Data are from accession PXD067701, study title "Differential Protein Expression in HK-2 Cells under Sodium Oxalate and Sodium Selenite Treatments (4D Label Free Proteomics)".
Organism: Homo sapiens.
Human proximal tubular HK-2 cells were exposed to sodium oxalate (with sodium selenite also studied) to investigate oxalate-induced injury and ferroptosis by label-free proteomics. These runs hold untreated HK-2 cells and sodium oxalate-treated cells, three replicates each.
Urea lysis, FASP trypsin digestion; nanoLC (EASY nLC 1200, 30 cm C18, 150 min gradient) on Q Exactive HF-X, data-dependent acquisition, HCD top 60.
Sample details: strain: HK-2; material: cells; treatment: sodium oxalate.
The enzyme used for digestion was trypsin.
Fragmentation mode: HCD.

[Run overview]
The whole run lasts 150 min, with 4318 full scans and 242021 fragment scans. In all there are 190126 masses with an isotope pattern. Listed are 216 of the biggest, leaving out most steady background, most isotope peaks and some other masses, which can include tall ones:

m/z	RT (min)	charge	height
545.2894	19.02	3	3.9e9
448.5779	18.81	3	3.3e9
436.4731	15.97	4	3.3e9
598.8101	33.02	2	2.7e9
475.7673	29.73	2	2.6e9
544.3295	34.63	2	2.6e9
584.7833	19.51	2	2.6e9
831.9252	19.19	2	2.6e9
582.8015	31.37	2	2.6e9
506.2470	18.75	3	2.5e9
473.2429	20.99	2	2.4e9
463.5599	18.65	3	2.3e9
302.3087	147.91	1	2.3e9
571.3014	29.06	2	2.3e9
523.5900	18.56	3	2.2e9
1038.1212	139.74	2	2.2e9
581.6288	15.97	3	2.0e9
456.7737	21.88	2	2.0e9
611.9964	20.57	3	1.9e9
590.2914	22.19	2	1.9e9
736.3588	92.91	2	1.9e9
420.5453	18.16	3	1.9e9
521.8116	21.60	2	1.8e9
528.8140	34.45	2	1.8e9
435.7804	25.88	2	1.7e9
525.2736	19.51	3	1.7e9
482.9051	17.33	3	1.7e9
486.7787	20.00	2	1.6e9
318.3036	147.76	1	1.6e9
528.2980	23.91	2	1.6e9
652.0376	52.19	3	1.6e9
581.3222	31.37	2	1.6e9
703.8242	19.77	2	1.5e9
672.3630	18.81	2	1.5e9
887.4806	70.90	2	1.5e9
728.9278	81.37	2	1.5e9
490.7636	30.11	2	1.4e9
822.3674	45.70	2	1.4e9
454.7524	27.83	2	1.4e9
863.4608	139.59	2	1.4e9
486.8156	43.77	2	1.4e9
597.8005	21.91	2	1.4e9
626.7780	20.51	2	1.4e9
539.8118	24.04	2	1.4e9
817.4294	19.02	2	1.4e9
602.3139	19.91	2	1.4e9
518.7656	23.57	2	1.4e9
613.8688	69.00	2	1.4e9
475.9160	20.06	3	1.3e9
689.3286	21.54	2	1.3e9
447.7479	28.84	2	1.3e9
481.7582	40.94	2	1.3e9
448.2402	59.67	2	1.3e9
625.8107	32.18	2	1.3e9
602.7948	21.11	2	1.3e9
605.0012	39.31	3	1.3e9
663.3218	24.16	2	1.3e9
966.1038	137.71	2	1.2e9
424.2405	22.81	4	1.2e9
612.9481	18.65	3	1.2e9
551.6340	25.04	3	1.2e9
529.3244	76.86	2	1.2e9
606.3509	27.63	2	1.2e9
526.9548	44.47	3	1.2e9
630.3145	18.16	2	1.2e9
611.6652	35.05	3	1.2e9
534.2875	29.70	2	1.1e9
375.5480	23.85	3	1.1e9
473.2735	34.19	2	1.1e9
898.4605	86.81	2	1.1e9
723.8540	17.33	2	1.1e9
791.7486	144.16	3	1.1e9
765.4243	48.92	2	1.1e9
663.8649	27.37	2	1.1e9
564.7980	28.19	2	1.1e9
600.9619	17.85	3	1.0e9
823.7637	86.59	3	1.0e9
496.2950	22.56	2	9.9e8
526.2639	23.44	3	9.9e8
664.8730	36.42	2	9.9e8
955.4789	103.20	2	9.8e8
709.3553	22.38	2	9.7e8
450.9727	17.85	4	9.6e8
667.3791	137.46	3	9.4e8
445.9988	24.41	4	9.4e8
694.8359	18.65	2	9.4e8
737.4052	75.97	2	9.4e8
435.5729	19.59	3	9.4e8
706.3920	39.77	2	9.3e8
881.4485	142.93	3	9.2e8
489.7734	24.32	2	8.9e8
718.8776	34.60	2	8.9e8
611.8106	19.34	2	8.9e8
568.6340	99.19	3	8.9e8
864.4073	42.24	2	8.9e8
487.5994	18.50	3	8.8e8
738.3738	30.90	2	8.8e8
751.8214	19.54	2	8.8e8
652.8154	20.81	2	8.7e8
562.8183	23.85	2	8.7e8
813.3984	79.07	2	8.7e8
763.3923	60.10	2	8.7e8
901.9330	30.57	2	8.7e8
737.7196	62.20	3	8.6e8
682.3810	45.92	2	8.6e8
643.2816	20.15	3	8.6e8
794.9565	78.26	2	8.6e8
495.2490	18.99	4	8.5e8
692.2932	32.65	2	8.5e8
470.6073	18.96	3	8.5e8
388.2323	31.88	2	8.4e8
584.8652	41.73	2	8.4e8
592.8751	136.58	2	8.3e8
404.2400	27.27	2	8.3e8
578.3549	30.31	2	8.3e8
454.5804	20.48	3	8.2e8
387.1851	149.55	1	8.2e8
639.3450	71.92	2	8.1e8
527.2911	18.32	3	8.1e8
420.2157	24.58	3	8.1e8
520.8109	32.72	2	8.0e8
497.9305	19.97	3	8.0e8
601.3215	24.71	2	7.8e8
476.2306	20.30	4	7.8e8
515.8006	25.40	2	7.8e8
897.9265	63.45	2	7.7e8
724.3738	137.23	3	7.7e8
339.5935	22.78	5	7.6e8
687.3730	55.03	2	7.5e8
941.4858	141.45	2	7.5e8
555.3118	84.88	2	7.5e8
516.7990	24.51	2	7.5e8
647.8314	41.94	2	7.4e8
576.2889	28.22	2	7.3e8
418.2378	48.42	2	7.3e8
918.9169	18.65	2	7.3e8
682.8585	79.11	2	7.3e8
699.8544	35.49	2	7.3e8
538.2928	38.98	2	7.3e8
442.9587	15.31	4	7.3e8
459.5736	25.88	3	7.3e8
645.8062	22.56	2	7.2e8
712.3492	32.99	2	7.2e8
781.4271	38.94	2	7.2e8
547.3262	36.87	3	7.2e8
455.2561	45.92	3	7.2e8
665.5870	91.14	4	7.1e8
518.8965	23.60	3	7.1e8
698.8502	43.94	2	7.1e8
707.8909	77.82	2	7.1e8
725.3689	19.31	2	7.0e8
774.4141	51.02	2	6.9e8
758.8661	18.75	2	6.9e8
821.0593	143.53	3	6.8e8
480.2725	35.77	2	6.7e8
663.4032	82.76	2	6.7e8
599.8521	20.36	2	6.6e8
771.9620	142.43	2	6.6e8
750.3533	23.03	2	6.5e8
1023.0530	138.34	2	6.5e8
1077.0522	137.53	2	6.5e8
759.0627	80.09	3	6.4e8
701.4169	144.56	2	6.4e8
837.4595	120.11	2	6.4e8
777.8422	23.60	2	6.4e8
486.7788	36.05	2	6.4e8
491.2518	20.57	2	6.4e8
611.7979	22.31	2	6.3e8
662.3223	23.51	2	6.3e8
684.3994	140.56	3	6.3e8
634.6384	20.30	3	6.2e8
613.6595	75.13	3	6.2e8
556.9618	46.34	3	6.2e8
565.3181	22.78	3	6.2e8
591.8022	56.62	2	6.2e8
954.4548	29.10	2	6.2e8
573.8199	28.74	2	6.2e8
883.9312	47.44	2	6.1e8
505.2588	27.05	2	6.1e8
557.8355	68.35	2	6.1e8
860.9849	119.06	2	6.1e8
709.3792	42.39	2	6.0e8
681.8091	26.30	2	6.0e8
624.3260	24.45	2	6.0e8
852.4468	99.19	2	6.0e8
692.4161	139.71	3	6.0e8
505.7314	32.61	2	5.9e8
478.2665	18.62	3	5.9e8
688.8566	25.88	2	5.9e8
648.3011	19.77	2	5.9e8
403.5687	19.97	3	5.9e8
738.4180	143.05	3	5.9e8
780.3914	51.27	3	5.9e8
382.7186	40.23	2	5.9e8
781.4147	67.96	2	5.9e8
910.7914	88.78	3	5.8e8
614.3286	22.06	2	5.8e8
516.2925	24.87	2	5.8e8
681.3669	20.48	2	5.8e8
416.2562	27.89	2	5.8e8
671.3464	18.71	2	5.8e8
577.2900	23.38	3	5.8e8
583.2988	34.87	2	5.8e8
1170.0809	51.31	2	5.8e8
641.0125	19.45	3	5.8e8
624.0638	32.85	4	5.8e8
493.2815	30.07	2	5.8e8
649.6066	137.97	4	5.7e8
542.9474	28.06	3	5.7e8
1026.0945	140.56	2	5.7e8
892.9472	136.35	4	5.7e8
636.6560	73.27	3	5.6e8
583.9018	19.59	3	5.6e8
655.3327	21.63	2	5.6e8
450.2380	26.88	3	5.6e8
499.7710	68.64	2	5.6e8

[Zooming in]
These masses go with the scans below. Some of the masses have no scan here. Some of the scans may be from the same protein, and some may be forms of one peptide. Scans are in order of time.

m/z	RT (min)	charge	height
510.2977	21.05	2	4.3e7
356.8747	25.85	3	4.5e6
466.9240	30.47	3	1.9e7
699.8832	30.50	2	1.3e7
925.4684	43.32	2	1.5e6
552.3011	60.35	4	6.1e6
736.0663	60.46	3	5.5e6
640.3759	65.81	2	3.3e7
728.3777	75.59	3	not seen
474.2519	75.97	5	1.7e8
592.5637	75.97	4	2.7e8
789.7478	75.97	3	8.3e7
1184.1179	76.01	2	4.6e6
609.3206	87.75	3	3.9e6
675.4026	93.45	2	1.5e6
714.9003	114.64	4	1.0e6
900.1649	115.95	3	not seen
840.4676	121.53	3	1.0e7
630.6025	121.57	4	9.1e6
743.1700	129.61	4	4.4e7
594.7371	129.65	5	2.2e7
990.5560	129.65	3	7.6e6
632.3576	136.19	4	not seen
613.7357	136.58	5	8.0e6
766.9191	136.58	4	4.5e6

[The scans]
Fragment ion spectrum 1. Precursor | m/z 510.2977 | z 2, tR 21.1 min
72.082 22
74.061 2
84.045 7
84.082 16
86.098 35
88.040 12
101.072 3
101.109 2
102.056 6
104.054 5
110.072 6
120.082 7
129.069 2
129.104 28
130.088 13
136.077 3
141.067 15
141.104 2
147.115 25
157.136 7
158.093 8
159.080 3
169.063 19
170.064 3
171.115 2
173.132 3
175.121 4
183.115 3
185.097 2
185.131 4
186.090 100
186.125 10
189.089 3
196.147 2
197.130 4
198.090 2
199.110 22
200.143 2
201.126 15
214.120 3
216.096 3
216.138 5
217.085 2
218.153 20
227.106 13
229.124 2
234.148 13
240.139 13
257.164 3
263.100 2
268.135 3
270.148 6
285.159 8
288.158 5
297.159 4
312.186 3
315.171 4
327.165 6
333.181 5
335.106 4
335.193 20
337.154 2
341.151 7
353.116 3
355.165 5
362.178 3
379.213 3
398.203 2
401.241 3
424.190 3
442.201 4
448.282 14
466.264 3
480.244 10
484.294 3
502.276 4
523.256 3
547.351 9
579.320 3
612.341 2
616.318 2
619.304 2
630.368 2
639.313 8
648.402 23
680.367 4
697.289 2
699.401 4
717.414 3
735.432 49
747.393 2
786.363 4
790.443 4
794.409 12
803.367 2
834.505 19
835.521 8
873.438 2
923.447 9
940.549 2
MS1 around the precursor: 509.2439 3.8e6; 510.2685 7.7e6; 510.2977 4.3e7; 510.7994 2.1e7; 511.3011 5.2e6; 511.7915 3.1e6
Matches:
1. ANVSTVLTSK (confidence 99%)
From: Hemoglobin subunit alpha (HBA, P01966, Bos taurus) (or a close relative), a common contaminant
Annotated peaks: y1 (147.115), y2 (234.148), y3 (335.193), y4 (448.282), y5 (547.351), y6 (648.402), y7 (735.432), y8 (834.505), b2 (186.090), b3 (285.159), y1-18 (129.104), y1-17 (130.088), y2-18 (216.138), y7-18 (717.414), y9-17^2 (466.264), b2-17 (169.063), b3-17 (268.135), b4-17 (355.165), a2 (158.093), a3 (257.164), int TV-28 (173.132), int TV-18 (183.115), int NV-28 (186.125), int ST (189.089), int TV (201.126), int NV (214.120), int VST-18 (270.148), int VST (288.158), int STVL (401.241), imm. V (72.082), imm. T (74.061), imm. K-17 (84.082), imm. L/I (86.098), imm. K (101.109), b2-17 13C (170.064)

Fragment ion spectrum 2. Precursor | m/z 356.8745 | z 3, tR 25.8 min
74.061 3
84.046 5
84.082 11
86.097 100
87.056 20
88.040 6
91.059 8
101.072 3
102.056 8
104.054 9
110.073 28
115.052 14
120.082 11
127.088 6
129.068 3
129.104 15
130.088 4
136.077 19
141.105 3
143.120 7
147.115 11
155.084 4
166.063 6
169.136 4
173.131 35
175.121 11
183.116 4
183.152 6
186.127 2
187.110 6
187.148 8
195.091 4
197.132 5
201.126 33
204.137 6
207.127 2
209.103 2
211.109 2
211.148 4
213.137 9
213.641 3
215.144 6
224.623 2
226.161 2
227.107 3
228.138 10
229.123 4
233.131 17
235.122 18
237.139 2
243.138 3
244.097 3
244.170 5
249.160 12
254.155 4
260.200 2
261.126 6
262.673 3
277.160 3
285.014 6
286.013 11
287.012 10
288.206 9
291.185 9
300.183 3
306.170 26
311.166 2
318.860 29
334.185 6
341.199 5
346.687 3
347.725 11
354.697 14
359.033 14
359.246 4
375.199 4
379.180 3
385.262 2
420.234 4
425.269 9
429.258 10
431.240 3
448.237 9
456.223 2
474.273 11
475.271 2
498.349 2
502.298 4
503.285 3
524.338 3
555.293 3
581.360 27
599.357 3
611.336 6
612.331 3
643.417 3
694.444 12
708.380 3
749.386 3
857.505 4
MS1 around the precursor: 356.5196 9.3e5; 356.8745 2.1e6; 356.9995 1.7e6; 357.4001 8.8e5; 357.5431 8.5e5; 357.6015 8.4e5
Matches:
1. GGPYLGVHLR (confidence 99%)
From: GDP-fucose protein O-fucosyltransferase 2 (POFUT2, Q9Y2G5)
Annotated peaks: y1 (175.121), y2 (288.206), y3 (425.269), y3^2 (213.137), y4 (524.338), y4^2 (262.673), y5 (581.360), y5^2 (291.185), y6 (694.444), y6^2 (347.725), y7 (857.505), y7^2 (429.258), y8^3 (318.860), b2 (115.052), y4-17^2 (254.155), a2 (87.056), imm. L/I (86.097), imm. H (110.073), imm. Y (136.077)

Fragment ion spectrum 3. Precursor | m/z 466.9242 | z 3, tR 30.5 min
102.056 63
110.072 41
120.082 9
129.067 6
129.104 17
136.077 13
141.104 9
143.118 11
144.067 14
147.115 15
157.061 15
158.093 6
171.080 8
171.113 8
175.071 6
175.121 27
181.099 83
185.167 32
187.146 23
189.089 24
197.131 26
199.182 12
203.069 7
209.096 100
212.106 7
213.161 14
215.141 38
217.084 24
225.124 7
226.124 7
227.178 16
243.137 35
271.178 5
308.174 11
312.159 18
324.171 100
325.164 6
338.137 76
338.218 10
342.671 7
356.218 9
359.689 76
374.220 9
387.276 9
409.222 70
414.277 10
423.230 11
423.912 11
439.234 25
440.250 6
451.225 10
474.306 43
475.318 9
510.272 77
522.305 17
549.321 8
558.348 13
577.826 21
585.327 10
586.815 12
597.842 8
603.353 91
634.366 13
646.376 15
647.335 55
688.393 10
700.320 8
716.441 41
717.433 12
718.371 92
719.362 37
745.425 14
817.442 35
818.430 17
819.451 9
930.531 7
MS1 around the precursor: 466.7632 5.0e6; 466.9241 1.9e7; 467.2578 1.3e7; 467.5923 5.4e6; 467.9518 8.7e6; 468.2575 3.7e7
Matches:
1. EPELLVAHAYTR (confidence 99%)
From: Heme oxygenase 2 (HMOX2, P30519) (or a close relative)
Annotated peaks: y1 (175.121), y3 (439.234), y4 (510.272), y5 (647.335), y5^2 (324.171), y6 (718.371), y6^2 (359.689), y7 (817.442), y7^2 (409.222), y8 (930.531), y9^2 (522.305), y1-17 (158.093), y10-18^2 (577.826), b2-18 (209.096), b3-18 (338.137), b4-18 (451.225), a1 (102.056), int VA-28 (143.118), int VA (171.113), int LV-28 (185.167), int LL-28 (199.182), int LV (213.161), int EL-28 (215.141), int EL-18 (225.124), int LL (227.178), int EL (243.137), int VAH (308.174), imm. H (110.072), imm. Y (136.077)

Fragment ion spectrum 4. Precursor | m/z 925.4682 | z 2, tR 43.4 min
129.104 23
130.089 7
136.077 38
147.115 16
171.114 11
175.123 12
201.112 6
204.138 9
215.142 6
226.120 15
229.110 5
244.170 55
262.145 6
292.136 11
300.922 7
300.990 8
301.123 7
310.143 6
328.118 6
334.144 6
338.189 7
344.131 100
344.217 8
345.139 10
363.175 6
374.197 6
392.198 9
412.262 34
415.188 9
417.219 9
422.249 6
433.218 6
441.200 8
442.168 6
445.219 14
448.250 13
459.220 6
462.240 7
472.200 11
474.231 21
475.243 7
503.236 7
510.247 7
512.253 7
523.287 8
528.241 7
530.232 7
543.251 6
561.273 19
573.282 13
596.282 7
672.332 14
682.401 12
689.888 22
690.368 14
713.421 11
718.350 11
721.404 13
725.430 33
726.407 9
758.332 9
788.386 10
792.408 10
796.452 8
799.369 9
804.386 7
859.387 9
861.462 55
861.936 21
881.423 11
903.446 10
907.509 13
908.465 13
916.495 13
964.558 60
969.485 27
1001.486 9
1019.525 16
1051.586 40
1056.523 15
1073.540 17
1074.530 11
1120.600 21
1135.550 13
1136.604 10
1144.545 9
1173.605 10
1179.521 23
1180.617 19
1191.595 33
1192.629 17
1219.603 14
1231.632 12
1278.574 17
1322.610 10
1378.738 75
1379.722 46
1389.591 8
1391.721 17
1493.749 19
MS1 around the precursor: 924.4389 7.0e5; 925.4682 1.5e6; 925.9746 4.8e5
Matches:
1. GAPMDPTESPAAPEAALPK (confidence 99%)
From: Cyclic GMP-AMP synthase (CGAS, Q8N884)
Annotated peaks: y1 (147.115), y2 (244.170), y7 (725.430), y8 (796.452), y10 (964.558), y11 (1051.586), y12 (1180.617), y14 (1378.738), y15 (1493.749), b3 (226.120), y1-18 (129.104), y1-17 (130.089), y16-17^2 (804.386), int PMD (344.131), int PTES (415.188)

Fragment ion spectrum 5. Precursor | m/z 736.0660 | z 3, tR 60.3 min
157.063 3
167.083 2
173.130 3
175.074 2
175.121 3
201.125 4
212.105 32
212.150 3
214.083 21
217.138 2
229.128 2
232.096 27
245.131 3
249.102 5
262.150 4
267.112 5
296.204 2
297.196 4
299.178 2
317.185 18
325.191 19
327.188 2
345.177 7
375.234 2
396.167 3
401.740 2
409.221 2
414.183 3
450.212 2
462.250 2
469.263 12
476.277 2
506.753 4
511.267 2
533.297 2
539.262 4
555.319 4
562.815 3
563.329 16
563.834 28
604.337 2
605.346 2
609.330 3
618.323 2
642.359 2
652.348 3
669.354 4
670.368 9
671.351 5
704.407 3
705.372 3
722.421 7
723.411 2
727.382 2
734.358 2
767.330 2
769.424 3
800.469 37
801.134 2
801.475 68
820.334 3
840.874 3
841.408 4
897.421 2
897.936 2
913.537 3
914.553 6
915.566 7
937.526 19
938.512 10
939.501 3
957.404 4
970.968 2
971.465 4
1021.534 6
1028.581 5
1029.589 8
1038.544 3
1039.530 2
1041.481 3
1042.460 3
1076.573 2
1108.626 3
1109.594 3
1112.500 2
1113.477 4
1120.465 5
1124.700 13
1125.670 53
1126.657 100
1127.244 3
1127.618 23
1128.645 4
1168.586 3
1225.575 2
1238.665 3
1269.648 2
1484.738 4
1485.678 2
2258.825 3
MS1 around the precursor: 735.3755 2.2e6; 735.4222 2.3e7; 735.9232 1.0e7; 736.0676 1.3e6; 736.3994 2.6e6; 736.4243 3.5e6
Matches:
1. VTLASHLPSDFTPAVHASLDK (confidence 90%)
From: Hemoglobin subunit alpha (HBA, P01966, Bos taurus) (or a close relative), a common contaminant
Annotated peaks: y4 (462.250), y5 (533.297), y7 (769.424), y9 (937.526), y9^2 (469.263), y10 (1038.544), y14 (1484.738), y19^3 (669.354), b2 (201.125), b6 (609.330), b7 (722.421), b10 (1021.534), b10^2 (511.267), b11 (1168.586), b12 (1269.648), y6-18 (652.348), y14-17^2 (734.358), b7-18 (704.407), b8-18 (801.475), a2 (173.130)

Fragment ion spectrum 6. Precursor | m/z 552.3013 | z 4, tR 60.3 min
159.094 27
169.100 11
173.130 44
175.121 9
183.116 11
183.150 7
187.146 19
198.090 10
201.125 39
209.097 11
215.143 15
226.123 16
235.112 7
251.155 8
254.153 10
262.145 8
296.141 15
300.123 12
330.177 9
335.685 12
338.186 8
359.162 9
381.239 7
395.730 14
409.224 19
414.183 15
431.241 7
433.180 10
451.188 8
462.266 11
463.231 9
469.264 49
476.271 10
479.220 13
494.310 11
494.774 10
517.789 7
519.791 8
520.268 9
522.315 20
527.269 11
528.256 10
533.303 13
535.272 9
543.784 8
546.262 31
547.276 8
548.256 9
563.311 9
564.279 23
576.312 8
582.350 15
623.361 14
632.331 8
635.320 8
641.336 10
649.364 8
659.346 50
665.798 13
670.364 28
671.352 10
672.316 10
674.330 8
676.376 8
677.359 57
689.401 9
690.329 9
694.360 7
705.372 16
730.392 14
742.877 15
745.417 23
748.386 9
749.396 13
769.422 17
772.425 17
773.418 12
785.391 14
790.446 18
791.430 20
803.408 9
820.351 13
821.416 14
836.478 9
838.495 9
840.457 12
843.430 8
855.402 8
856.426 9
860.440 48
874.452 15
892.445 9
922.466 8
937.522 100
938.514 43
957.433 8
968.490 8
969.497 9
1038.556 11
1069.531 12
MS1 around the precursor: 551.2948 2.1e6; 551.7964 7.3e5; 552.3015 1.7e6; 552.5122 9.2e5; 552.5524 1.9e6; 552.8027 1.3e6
Same neutral mass as scan 5, in a different charge state and at about the same time. Shared peaks include that scan's b2, y5, y7, y9, y9^2 and y10.
Matches:
1. VTLASHLPSDFTPAVHASLDK (confidence 99%)
From: Hemoglobin subunit alpha (HBA, P01966, Bos taurus) (or a close relative), a common contaminant
Annotated peaks: y2 (262.145), y4 (462.266), y5 (533.303), y6 (670.364), y6^2 (335.685), y7 (769.422), y8 (840.457), y9 (937.522), y9^2 (469.264), y10 (1038.556), y10^2 (519.791), y13^2 (694.360), y13^3 (463.231), y14^2 (742.877), b2 (201.125), b12^2 (635.320), b2-18 (183.116), a2 (173.130), int ASH (296.141), int PSD (300.123), int SHL (338.186), int LASH (409.224), int SDFT (451.188)

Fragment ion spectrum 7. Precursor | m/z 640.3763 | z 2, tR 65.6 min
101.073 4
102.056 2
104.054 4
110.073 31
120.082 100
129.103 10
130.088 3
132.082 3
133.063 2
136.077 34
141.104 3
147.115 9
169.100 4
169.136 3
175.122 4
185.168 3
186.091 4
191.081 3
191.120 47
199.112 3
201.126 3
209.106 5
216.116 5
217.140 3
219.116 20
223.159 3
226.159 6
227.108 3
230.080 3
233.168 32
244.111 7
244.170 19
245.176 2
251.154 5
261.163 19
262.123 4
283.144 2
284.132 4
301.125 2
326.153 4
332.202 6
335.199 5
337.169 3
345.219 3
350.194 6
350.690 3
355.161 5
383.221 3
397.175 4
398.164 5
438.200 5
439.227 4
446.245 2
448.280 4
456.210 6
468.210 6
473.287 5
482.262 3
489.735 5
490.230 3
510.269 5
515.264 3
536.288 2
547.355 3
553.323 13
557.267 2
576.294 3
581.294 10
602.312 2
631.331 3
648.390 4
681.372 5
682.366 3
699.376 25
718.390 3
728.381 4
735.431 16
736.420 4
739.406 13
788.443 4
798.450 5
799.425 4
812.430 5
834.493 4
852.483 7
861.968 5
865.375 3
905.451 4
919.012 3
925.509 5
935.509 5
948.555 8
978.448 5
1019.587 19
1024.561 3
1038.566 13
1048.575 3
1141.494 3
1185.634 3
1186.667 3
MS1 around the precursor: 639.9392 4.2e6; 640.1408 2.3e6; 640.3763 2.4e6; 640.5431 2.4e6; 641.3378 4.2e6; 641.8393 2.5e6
Compared with scan 1, the neutral mass is about 260.16 Da heavier. Recurring here: that scan's y1, y3, y4, y5, y6, y7 and y8. Moved by the same mass: that scan's b2 to 446.245 (b4 here).
Matches:
1. FLANVSTVLTSK (confidence 99%)
From: Hemoglobin subunit alpha (HBA, P01966, Bos taurus) (or a close relative), a common contaminant
Annotated peaks: y1 (147.115), y3 (335.199), y4 (448.280), y5 (547.355), y6 (648.390), y7 (735.431), y8 (834.493), y9 (948.555), y10 (1019.587), b2 (261.163), b3 (332.202), b4 (446.245), y1-18 (129.103), y1-17 (130.088), y7-17 (718.390), a2 (233.168), imm. F (120.082)

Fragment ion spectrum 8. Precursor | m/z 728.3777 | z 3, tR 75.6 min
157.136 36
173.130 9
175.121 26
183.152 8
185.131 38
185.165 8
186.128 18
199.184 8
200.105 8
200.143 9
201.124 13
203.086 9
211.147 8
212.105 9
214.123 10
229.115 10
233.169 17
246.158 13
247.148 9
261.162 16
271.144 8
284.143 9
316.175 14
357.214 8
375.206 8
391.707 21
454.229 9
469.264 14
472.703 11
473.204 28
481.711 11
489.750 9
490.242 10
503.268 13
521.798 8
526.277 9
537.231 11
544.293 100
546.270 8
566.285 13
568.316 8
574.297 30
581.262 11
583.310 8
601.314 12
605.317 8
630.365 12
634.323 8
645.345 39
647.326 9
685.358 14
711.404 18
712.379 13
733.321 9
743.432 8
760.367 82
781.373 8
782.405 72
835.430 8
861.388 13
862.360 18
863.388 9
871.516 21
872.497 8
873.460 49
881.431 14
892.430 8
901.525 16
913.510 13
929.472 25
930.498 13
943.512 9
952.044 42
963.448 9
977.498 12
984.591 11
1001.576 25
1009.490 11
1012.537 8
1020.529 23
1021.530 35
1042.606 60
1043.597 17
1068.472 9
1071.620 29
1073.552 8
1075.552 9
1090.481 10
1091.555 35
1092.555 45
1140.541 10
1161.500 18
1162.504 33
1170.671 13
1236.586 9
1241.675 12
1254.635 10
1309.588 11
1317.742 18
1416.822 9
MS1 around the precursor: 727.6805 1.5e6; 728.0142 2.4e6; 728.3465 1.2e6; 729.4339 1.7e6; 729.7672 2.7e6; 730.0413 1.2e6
Matches:
1. NKDHPAFAPLYFPMELHR (confidence 90%)
From: Heme oxygenase 2 (HMOX2, P30519)
Annotated peaks: y1 (175.121), y5 (685.358), y6 (782.405), y6^2 (391.707), y7 (929.472), y8 (1092.555), b8 (881.431), b9^2 (489.750), b10 (1091.555), b11 (1254.635), b10-18 (1073.552)

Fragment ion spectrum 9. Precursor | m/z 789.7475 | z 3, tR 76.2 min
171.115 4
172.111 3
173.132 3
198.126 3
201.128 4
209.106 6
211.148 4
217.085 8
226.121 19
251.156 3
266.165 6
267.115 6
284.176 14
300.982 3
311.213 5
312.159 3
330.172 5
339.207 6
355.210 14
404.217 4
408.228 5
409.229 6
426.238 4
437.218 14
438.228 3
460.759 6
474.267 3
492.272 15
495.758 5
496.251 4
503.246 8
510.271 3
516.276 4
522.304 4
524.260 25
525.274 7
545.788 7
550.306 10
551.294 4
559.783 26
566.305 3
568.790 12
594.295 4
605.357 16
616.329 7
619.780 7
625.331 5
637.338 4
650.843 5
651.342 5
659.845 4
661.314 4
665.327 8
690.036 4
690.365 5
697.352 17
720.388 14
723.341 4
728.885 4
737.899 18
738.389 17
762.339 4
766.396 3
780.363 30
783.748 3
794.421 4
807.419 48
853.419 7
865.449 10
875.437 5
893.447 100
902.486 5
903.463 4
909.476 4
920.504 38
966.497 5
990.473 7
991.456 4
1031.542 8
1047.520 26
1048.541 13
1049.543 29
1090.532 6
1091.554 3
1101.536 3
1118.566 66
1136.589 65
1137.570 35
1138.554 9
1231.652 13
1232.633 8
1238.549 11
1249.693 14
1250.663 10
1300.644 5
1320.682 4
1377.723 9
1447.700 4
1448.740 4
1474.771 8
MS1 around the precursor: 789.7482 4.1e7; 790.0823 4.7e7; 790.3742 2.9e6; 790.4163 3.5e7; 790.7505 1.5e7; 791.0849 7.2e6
Matches:
1. AVEHLDDLPGALSELSDLHAHK (confidence 99%)
From: Hemoglobin subunit alpha (HBA, P01966, Bos taurus) (or a close relative), a common contaminant
Annotated peaks: y2 (284.176), y3 (355.210), y4 (492.272), y5 (605.357), y6 (720.388), y7 (807.419), y7^2 (404.217), y8 (920.504), y8^2 (460.759), y9 (1049.543), y9^2 (525.274), y10 (1136.589), y10^2 (568.790), y11^2 (625.331), y12 (1320.682), y13 (1377.723), y14 (1474.771), y14^2 (737.899), y15^2 (794.421), y17^2 (909.476), b2 (171.115), b4 (437.218), b5 (550.306), b6 (665.327), b7 (780.363), b8 (893.447), b9 (990.473), b9^2 (495.758), b10 (1047.520), b10^2 (524.260), b11 (1118.566), b11^2 (559.783), b12 (1231.652), b12^2 (616.329), b13^2 (659.845), b14 (1447.700), y2-18 (266.165), y8-18 (902.486), y8-17 (903.463), y9-18 (1031.542), y9-18^2 (516.276), y11-17 (1232.633), y14-18^2 (728.885), y20-17^2 (1090.532), b7-18 (762.339), b8-18 (875.437), b8-18^2 (438.228), b13-18 (1300.644), b13-18^2 (650.843), a6 (637.338), a8 (865.449), parent-18^3 (783.748), int HA (209.106), int LP (211.148), int SE (217.085), int PGA (226.121), int LSE-18 (312.159), int LSE (330.172), int LPGA (339.207), int PGALS (426.238), b13-18^2 13C (651.342)

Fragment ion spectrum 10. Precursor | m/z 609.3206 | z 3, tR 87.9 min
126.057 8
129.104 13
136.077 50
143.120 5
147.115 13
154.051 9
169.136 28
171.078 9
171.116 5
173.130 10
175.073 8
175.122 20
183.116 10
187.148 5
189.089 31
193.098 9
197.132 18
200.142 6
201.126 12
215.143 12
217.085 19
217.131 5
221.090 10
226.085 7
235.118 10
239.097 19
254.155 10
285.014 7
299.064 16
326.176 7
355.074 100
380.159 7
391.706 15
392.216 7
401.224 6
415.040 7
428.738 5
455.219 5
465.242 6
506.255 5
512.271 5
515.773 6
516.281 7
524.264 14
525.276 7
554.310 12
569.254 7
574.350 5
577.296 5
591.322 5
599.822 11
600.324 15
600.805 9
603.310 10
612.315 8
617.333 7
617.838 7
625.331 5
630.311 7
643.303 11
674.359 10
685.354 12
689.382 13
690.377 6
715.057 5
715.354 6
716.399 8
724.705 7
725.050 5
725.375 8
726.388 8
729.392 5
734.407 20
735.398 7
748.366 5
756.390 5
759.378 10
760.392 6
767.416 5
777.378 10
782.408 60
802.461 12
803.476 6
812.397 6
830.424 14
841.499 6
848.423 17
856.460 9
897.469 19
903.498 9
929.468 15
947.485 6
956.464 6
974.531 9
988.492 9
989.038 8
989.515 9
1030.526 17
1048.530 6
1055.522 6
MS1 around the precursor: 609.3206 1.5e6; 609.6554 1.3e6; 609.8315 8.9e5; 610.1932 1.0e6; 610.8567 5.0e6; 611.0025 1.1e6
Relative to scan 8, the neutral mass is about 357.17 Da lighter. Shared peaks include scan 8's y1, y5, y6, y6^2 and y7. Moved by the same mass: that scan's b8 to 524.264 (b5 here), b11 to 897.469 (b8 here).
Matches:
1. HPAFAPLYFPMELHR (confidence 99%)
From: Heme oxygenase 2 (HMOX2, P30519)
Annotated peaks: y1 (175.122), y4 (554.310), y5 (685.354), y6 (782.408), y6^2 (391.706), y7 (929.468), y7^2 (465.242), y9^2 (603.310), b2 (235.118), b5 (524.264), b7 (734.407), b8 (897.469), b5-18 (506.255), b7-18 (716.399), imm. Y (136.077)

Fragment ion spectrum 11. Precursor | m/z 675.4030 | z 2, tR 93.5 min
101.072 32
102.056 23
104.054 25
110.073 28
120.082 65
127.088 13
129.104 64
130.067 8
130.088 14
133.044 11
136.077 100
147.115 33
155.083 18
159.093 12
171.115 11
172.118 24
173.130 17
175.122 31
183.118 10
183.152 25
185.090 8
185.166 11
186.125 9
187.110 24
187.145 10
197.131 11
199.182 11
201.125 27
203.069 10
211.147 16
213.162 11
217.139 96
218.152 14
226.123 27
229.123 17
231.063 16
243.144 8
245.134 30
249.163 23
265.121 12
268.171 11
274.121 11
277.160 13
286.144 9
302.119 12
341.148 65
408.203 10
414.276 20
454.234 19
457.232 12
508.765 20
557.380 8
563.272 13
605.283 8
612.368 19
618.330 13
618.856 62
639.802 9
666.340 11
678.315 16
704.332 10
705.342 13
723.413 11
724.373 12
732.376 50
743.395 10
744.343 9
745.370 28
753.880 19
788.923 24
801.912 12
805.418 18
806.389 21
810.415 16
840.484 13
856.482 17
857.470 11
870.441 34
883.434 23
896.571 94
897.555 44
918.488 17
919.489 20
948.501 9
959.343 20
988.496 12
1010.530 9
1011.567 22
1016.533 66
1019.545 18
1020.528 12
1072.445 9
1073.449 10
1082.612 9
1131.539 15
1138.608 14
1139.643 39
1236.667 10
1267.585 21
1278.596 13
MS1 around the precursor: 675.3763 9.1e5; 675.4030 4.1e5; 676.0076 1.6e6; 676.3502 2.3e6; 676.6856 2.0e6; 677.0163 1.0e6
Matches:
1. LPGADPELVLLGR (confidence 99%)
From: Selenoprotein M (SELENOM, Q8WWX9)
Annotated peaks: y1 (175.122), y5 (557.380), y8 (896.571), y9 (1011.567), y10 (1082.612), y11 (1139.643), y12^2 (618.856), b2 (211.147), b3 (268.171), b5 (454.234), a2 (183.152), imm. E (102.056)

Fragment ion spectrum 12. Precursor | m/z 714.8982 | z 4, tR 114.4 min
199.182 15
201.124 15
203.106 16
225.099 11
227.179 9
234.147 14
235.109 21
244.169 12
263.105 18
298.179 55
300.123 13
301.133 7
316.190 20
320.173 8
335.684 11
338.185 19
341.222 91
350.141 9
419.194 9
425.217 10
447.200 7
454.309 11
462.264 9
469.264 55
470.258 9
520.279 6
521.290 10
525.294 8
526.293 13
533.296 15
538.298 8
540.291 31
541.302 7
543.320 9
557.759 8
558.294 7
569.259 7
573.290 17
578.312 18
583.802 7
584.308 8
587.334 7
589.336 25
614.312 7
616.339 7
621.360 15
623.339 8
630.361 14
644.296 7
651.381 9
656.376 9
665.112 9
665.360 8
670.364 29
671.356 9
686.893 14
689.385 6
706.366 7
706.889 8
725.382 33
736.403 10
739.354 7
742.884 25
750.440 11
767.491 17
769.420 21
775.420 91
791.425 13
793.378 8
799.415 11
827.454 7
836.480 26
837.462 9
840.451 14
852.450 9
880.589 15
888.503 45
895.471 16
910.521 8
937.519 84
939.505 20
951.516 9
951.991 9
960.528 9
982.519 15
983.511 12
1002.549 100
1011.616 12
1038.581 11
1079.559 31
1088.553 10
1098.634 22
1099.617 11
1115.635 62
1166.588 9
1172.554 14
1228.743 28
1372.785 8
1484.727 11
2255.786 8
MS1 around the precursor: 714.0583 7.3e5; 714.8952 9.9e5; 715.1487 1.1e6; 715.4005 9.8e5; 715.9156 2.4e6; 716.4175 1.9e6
Relative to scan 5, the neutral mass is about 650.39 Da heavier. Shared peaks include that scan's y5, y7, y9, y9^2 and y14. Shifted by that mass: that scan's b7 to 1372.785 (b13 here).
Matches:
1. LSHSLLVTLASHLPSDFTPAVHASLDK (confidence 99%)
From: Hemoglobin subunit alpha (HBA, P01966, Bos taurus) (or a close relative), a common contaminant
Annotated peaks: y4 (462.264), y5 (533.296), y6 (670.364), y6^2 (335.684), y7 (769.420), y8 (840.451), y9 (937.519), y9^2 (469.264), y14 (1484.727), y14^2 (742.884), y15^2 (799.415), b2 (201.124), b3 (338.185), b4 (425.217), b5 (538.298), b6 (651.381), b7 (750.440), b12^2 (630.361), b13 (1372.785), b13^2 (686.893), b18^2 (960.528), b22^3 (775.420), y11-18^2 (584.308), b3-18 (320.173), b5-18 (520.279), b12-18^2 (621.360), b16-18^2 (827.454), b18-18^2 (951.516), int LPS (298.179)

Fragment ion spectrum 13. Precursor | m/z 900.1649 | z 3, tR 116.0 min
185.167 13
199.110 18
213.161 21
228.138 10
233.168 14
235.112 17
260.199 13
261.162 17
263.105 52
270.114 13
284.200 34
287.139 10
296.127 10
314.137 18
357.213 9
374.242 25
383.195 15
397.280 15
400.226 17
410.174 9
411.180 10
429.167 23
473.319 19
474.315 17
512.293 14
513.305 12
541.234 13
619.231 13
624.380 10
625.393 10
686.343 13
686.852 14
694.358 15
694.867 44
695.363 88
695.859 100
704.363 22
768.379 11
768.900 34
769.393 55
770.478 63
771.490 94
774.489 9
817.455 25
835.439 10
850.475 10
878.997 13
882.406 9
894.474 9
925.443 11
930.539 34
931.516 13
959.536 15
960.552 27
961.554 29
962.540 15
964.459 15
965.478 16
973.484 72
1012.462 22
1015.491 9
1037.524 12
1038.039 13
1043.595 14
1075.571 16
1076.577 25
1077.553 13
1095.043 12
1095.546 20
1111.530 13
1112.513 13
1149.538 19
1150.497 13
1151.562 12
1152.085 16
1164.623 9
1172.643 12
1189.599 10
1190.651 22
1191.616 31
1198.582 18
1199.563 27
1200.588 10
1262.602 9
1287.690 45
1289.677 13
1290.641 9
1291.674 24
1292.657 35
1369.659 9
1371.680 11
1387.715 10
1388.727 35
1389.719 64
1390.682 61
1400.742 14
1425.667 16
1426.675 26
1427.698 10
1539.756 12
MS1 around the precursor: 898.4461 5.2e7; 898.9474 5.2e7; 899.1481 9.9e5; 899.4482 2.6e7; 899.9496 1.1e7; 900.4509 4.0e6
Matches:
1. VLALLDKPPFLTQLHSC[+57.0215]FQTVDR (confidence 90%)
From: Protein kinase C alpha type (PRKCA, P17252)
Annotated peaks: y6^2 (383.195), y8 (1012.462), y10 (1262.602), y16^2 (973.484), y17^2 (1037.524), y18^2 (1095.043), b2 (213.161), b3 (284.200), b4 (397.280), b6 (625.393), y16-18^2 (964.459), y22-17^2 (1291.674), b16-17^2 (878.997), a2 (185.167), parent-17^3 (894.474), y18^2 13C (1095.546)

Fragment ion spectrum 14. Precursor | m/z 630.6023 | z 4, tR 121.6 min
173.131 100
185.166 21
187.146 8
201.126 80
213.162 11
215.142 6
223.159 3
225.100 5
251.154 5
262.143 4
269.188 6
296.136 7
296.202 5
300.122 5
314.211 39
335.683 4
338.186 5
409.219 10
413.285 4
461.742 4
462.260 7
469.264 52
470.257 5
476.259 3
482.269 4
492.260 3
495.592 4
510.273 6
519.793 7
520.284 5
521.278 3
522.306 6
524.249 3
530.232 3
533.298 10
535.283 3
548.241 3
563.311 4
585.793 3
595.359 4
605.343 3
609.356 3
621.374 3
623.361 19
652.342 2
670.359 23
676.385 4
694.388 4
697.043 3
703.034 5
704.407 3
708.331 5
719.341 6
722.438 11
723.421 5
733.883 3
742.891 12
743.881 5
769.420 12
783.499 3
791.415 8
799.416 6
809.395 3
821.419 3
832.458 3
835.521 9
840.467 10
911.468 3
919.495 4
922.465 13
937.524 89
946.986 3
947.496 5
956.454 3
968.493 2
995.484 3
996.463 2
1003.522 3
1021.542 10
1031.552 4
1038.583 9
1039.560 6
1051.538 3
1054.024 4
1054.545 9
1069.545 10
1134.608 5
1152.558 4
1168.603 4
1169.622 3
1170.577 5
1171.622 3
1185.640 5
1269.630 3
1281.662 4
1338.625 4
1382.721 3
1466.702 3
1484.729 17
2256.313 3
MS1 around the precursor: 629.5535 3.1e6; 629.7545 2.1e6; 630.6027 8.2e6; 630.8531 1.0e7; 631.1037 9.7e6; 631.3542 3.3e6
Compared with scan 5, this peptide measures about 313.20 Da heavier. The peaks in common include that scan's y4, y5, y7, y9 and y9^2.
Matches:
1. SLLVTLASHLPSDFTPAVHASLDK (confidence 99%)
From: Hemoglobin subunit alpha (HBA, P01966, Bos taurus) (or a close relative), a common contaminant
Annotated peaks: y2 (262.143), y4 (462.260), y5 (533.298), y6 (670.359), y6^2 (335.683), y7 (769.420), y8 (840.467), y9 (937.524), y9^2 (469.264), y10 (1038.583), y10^2 (519.793), y11 (1185.640), y14^2 (742.891), y14^3 (495.592), y15^2 (799.416), y17^2 (911.468), y18^2 (946.986), y19^2 (1003.522), y20^3 (703.034), b2 (201.126), b3 (314.211), b4 (413.285), y6-18 (652.342), y10-17 (1021.542), y11-17 (1168.603), y14-18^2 (733.883), b3-18 (296.202), a2 (173.131), int LV-28 (185.166), int TL-28 (187.146), int LV (213.162), int TL (215.142), int HL-28 (223.159), int SH (225.100), int HL (251.154), int ASH (296.136), int PSD (300.122), int SHL (338.186), int PSDFT (548.241), y18^2 13C (947.496)

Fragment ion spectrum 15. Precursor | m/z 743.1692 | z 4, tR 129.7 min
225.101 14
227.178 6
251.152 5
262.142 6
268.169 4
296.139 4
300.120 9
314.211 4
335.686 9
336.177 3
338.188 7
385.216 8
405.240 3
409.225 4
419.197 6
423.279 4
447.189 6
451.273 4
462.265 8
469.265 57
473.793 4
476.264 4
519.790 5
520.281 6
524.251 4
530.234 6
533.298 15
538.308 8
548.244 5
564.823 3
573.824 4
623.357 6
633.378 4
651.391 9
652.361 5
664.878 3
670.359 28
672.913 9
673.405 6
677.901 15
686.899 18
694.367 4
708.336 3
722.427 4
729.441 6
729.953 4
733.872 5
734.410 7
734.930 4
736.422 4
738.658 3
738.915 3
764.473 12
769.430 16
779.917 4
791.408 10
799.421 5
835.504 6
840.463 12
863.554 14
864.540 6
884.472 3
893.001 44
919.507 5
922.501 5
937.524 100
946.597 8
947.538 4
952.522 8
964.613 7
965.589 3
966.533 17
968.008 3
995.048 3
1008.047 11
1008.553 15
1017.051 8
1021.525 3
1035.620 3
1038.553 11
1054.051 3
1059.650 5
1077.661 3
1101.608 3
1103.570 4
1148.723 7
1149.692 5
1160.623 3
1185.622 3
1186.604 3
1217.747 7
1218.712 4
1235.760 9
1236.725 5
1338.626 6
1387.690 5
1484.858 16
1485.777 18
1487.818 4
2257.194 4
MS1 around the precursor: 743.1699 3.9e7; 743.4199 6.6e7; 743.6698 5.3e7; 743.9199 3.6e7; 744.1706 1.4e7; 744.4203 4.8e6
Relative to scan 12, the neutral mass is about 113.08 Da heavier. Recurring here: that scan's y5, y6, y6^2, y7, y8, y9, y9^2 and y15^2. Moved by the same mass: scan 12's b2 to 314.211 (b3 here), b3 to 451.273 (b4 here), b4 to 538.308 (b5 here), b5 to 651.391 (b6 here), b6 to 764.473 (b7 here).
Matches:
1. LLSHSLLVTLASHLPSDFTPAVHASLDK (confidence 99%)
From: Hemoglobin subunit alpha (HBA, P01966, Bos taurus) (or a close relative), a common contaminant
Annotated peaks: y2 (262.142), y4 (462.265), y5 (533.298), y6 (670.359), y6^2 (335.686), y7 (769.430), y7^2 (385.216), y8 (840.463), y9 (937.524), y9^2 (469.265), y10 (1038.553), y10^2 (519.790), y11 (1185.622), y13 (1387.690), y15^2 (799.421), y20^2 (1054.051), y21^2 (1103.570), b2 (227.178), b3 (314.211), b4 (451.273), b5 (538.308), b6 (651.391), b7 (764.473), b8 (863.554), b10 (1077.661), b11 (1148.723), b12 (1235.760), b13^2 (686.899), b16^2 (835.504), b17^2 (893.001), b18^2 (966.533), b19^2 (1017.051), b21^3 (734.410), y9-18 (919.507), y10-17 (1021.525), y14-18^2 (733.872), b5-18 (520.281), b6-18 (633.378), b9-18 (946.597), b9-18^2 (473.793), b10-18 (1059.650), b12-18 (1217.747), b13-18^2 (677.901), b19-18^2 (1008.047), parent-18^4 (738.658), parent-17^4 (738.915), int SH (225.101), int HL (251.152), int PAV (268.169), int ASH (296.139), int PSD (300.120), int LSH (338.188), int LASH (409.225), int PSDF (447.189), int PAVHA (476.264), b19-18^2 13C (1008.553)

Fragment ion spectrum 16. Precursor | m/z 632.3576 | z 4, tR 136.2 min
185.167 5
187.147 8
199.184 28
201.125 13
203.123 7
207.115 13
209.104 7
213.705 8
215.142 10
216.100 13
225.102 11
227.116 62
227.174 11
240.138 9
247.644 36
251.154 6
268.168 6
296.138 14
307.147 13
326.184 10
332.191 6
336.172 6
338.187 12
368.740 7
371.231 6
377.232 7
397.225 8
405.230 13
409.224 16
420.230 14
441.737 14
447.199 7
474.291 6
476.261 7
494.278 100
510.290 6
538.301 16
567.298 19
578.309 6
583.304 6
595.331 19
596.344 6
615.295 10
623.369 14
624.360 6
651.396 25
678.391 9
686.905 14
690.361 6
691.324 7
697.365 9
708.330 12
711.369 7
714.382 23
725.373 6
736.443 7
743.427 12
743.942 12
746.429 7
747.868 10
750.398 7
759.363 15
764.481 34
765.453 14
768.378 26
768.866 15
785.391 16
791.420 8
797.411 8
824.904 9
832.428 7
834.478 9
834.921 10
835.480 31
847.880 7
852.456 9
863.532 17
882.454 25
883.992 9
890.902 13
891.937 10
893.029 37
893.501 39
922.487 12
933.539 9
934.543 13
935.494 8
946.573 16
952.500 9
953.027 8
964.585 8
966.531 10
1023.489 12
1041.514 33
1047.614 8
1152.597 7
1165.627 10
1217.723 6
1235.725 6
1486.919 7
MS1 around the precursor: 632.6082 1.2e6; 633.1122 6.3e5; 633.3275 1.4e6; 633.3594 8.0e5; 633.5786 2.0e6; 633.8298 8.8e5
Against scan 15, this peptide measures about 443.25 Da lighter. Recurring here: scan 15's b2, b5, b6, b7, b13^2 and b18^2. Moved by the same mass, divided by the ion's charge: scan 15's y6 to 227.116 (y2 here), y7 to 326.184 (y3 here), y8 to 397.225 (y4 here), y9 to 494.278 (y5 here), y9^2 to 247.644 (y5^2 here).
Matches:
1. LLSHSLLVTLASHLPSDFTPAVHA (confidence 99%)
From: Hemoglobin subunit alpha (HBA, P01966, Bos taurus) (or a close relative), a common contaminant
Annotated peaks: y2 (227.116), y3 (326.184), y4 (397.225), y5 (494.278), y5^2 (247.644), y6 (595.331), y10 (1041.514), y14^2 (725.373), y16^2 (832.428), b2 (227.174), b5 (538.301), b6 (651.396), b7 (764.481), b8 (863.532), b9 (964.585), b12 (1235.725), b13^2 (686.905), b16^2 (835.480), b18^2 (966.531), y2-18 (209.104), y10-18 (1023.489), b9-18 (946.573), b12-18 (1217.723), b17-18^2 (883.992), a2 (199.184), int PAV (268.168), int ASH (296.138), int LSH (338.187), int PAVH (405.230), int LASH (409.224)

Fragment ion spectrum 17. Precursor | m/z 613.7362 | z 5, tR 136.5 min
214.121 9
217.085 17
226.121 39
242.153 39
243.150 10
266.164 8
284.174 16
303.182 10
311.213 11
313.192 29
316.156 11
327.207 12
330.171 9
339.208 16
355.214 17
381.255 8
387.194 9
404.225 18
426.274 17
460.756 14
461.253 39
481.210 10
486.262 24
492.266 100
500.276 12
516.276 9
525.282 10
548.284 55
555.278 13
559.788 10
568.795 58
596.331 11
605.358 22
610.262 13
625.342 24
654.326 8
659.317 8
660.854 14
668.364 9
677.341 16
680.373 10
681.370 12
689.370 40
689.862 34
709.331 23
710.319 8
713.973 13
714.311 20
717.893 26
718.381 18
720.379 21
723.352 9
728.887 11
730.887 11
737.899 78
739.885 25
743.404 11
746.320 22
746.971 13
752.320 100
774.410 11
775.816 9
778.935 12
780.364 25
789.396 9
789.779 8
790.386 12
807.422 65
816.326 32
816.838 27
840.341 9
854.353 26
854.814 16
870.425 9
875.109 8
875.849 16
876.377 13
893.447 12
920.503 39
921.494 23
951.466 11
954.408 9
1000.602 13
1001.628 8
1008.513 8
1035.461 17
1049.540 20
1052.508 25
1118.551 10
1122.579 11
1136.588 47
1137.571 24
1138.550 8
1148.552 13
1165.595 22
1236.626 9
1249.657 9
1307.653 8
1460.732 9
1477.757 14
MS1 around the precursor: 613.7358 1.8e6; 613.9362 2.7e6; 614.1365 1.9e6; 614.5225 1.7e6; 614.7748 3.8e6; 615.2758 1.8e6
Matches: none found

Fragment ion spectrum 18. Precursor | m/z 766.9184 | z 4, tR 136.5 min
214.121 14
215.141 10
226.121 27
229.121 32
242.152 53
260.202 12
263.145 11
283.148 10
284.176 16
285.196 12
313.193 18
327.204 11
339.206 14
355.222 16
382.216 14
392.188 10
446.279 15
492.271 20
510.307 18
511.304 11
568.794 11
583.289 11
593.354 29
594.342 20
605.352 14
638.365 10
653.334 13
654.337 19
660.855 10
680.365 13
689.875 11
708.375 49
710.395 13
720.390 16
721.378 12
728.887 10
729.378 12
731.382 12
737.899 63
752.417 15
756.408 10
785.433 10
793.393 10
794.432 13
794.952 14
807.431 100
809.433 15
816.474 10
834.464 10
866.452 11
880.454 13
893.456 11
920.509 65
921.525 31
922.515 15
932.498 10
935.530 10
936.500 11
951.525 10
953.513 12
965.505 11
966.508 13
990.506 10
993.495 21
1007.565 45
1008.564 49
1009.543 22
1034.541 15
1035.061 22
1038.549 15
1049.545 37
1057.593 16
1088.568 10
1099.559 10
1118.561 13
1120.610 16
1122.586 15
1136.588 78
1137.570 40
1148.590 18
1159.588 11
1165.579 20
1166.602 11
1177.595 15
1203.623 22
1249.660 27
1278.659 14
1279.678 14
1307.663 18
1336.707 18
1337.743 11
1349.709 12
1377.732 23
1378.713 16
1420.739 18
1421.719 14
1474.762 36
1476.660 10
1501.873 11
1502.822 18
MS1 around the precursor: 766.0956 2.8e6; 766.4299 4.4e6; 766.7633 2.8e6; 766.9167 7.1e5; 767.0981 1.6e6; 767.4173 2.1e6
Relative to scan 9, the neutral mass is about 697.42 Da heavier. Recurring here: scan 9's y8, y9, y10, y10^2, y13, y14, y14^2 and y15^2. Shifted by that mass, divided by the ion's charge: scan 9's b13^2 to 1008.564 (b20^2 here).
Matches:
1. VAAALTK[+43.0058]AVEHLDDLPGALSELSDLHAHK (confidence 90%)
From: Hemoglobin subunit alpha (HBA, P01966, Bos taurus) (or a close relative), a common contaminant
Annotated peaks: y2 (284.176), y4 (492.271), y5 (605.352), y6 (720.390), y7 (807.431), y8 (920.509), y9 (1049.545), y10 (1136.588), y10^2 (568.794), y11 (1249.660), y12^2 (660.855), y13 (1377.732), y14 (1474.762), y14^2 (737.899), y15^2 (794.432), y19^2 (1034.541), y21^2 (1148.590), y24^3 (880.454), y27^3 (965.505), b3 (242.152), b4 (313.193), b20^2 (1008.564), y10-18 (1118.561), y13-18^2 (680.365), y14-18^2 (728.887), y14-17^2 (729.378), y15-18^2 (785.433), b8-17 (752.417), b22-18^2 (1120.610), b25-17^2 (1278.659), a4 (285.196), int AAA (214.121), int PGA (226.121), int AAAL (327.204), int LPGA (339.206)

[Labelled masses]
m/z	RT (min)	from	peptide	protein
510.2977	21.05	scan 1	ANVSTVLTSK	HBA of Bos taurus (or a close relative), a contaminant
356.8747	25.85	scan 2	GGPYLGVHLR	POFUT2
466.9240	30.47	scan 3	EPELLVAHAYTR	HMOX2 (or a close relative)
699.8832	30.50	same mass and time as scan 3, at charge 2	EPELLVAHAYTR	HMOX2 (or a close relative)
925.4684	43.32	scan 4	GAPMDPTESPAAPEAALPK	CGAS
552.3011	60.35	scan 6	VTLASHLPSDFTPAVHASLDK	HBA of Bos taurus (or a close relative), a contaminant
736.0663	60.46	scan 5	VTLASHLPSDFTPAVHASLDK	HBA of Bos taurus (or a close relative), a contaminant
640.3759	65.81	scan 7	FLANVSTVLTSK	HBA of Bos taurus (or a close relative), a contaminant
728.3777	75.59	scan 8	NKDHPAFAPLYFPMELHR	HMOX2
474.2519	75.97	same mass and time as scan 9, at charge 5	AVEHLDDLPGALSELSDLHAHK	HBA of Bos taurus (or a close relative), a contaminant
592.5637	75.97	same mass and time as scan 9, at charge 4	AVEHLDDLPGALSELSDLHAHK	HBA of Bos taurus (or a close relative), a contaminant
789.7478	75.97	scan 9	AVEHLDDLPGALSELSDLHAHK	HBA of Bos taurus (or a close relative), a contaminant
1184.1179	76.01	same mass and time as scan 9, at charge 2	AVEHLDDLPGALSELSDLHAHK	HBA of Bos taurus (or a close relative), a contaminant
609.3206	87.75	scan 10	HPAFAPLYFPMELHR	HMOX2
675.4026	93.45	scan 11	LPGADPELVLLGR	SELENOM
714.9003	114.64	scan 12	LSHSLLVTLASHLPSDFTPAVHASLDK	HBA of Bos taurus (or a close relative), a contaminant
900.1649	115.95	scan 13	VLALLDKPPFLTQLHSC[+57.0215]FQTVDR	PRKCA
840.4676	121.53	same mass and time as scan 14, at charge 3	SLLVTLASHLPSDFTPAVHASLDK	HBA of Bos taurus (or a close relative), a contaminant
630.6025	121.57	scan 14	SLLVTLASHLPSDFTPAVHASLDK	HBA of Bos taurus (or a close relative), a contaminant
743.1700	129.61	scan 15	LLSHSLLVTLASHLPSDFTPAVHASLDK	HBA of Bos taurus (or a close relative), a contaminant
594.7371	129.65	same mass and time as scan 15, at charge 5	LLSHSLLVTLASHLPSDFTPAVHASLDK	HBA of Bos taurus (or a close relative), a contaminant
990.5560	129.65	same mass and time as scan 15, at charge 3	LLSHSLLVTLASHLPSDFTPAVHASLDK	HBA of Bos taurus (or a close relative), a contaminant
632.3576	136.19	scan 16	LLSHSLLVTLASHLPSDFTPAVHA	HBA of Bos taurus (or a close relative), a contaminant
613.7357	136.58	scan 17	unlabelled	-
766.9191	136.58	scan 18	VAAALTK[+43.0058]AVEHLDDLPGALSELSDLHAHK	HBA of Bos taurus (or a close relative), a contaminant

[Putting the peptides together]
- Scans 1, 5, 6, 7, 9, 12, 14, 15, 16 and 18: 9 peptides of Hemoglobin subunit alpha (HBA, P01966, Bos taurus), a common contaminant. These scans cover residues 63-91 and 101-140 of its 142 residues.
- Scans 3, 8 and 10: 3 peptides of Heme oxygenase 2 (HMOX2, P30519). These scans cover residues 88-105 and 145-156 of its 316 residues. 1 of the peptides could also come from a close relative.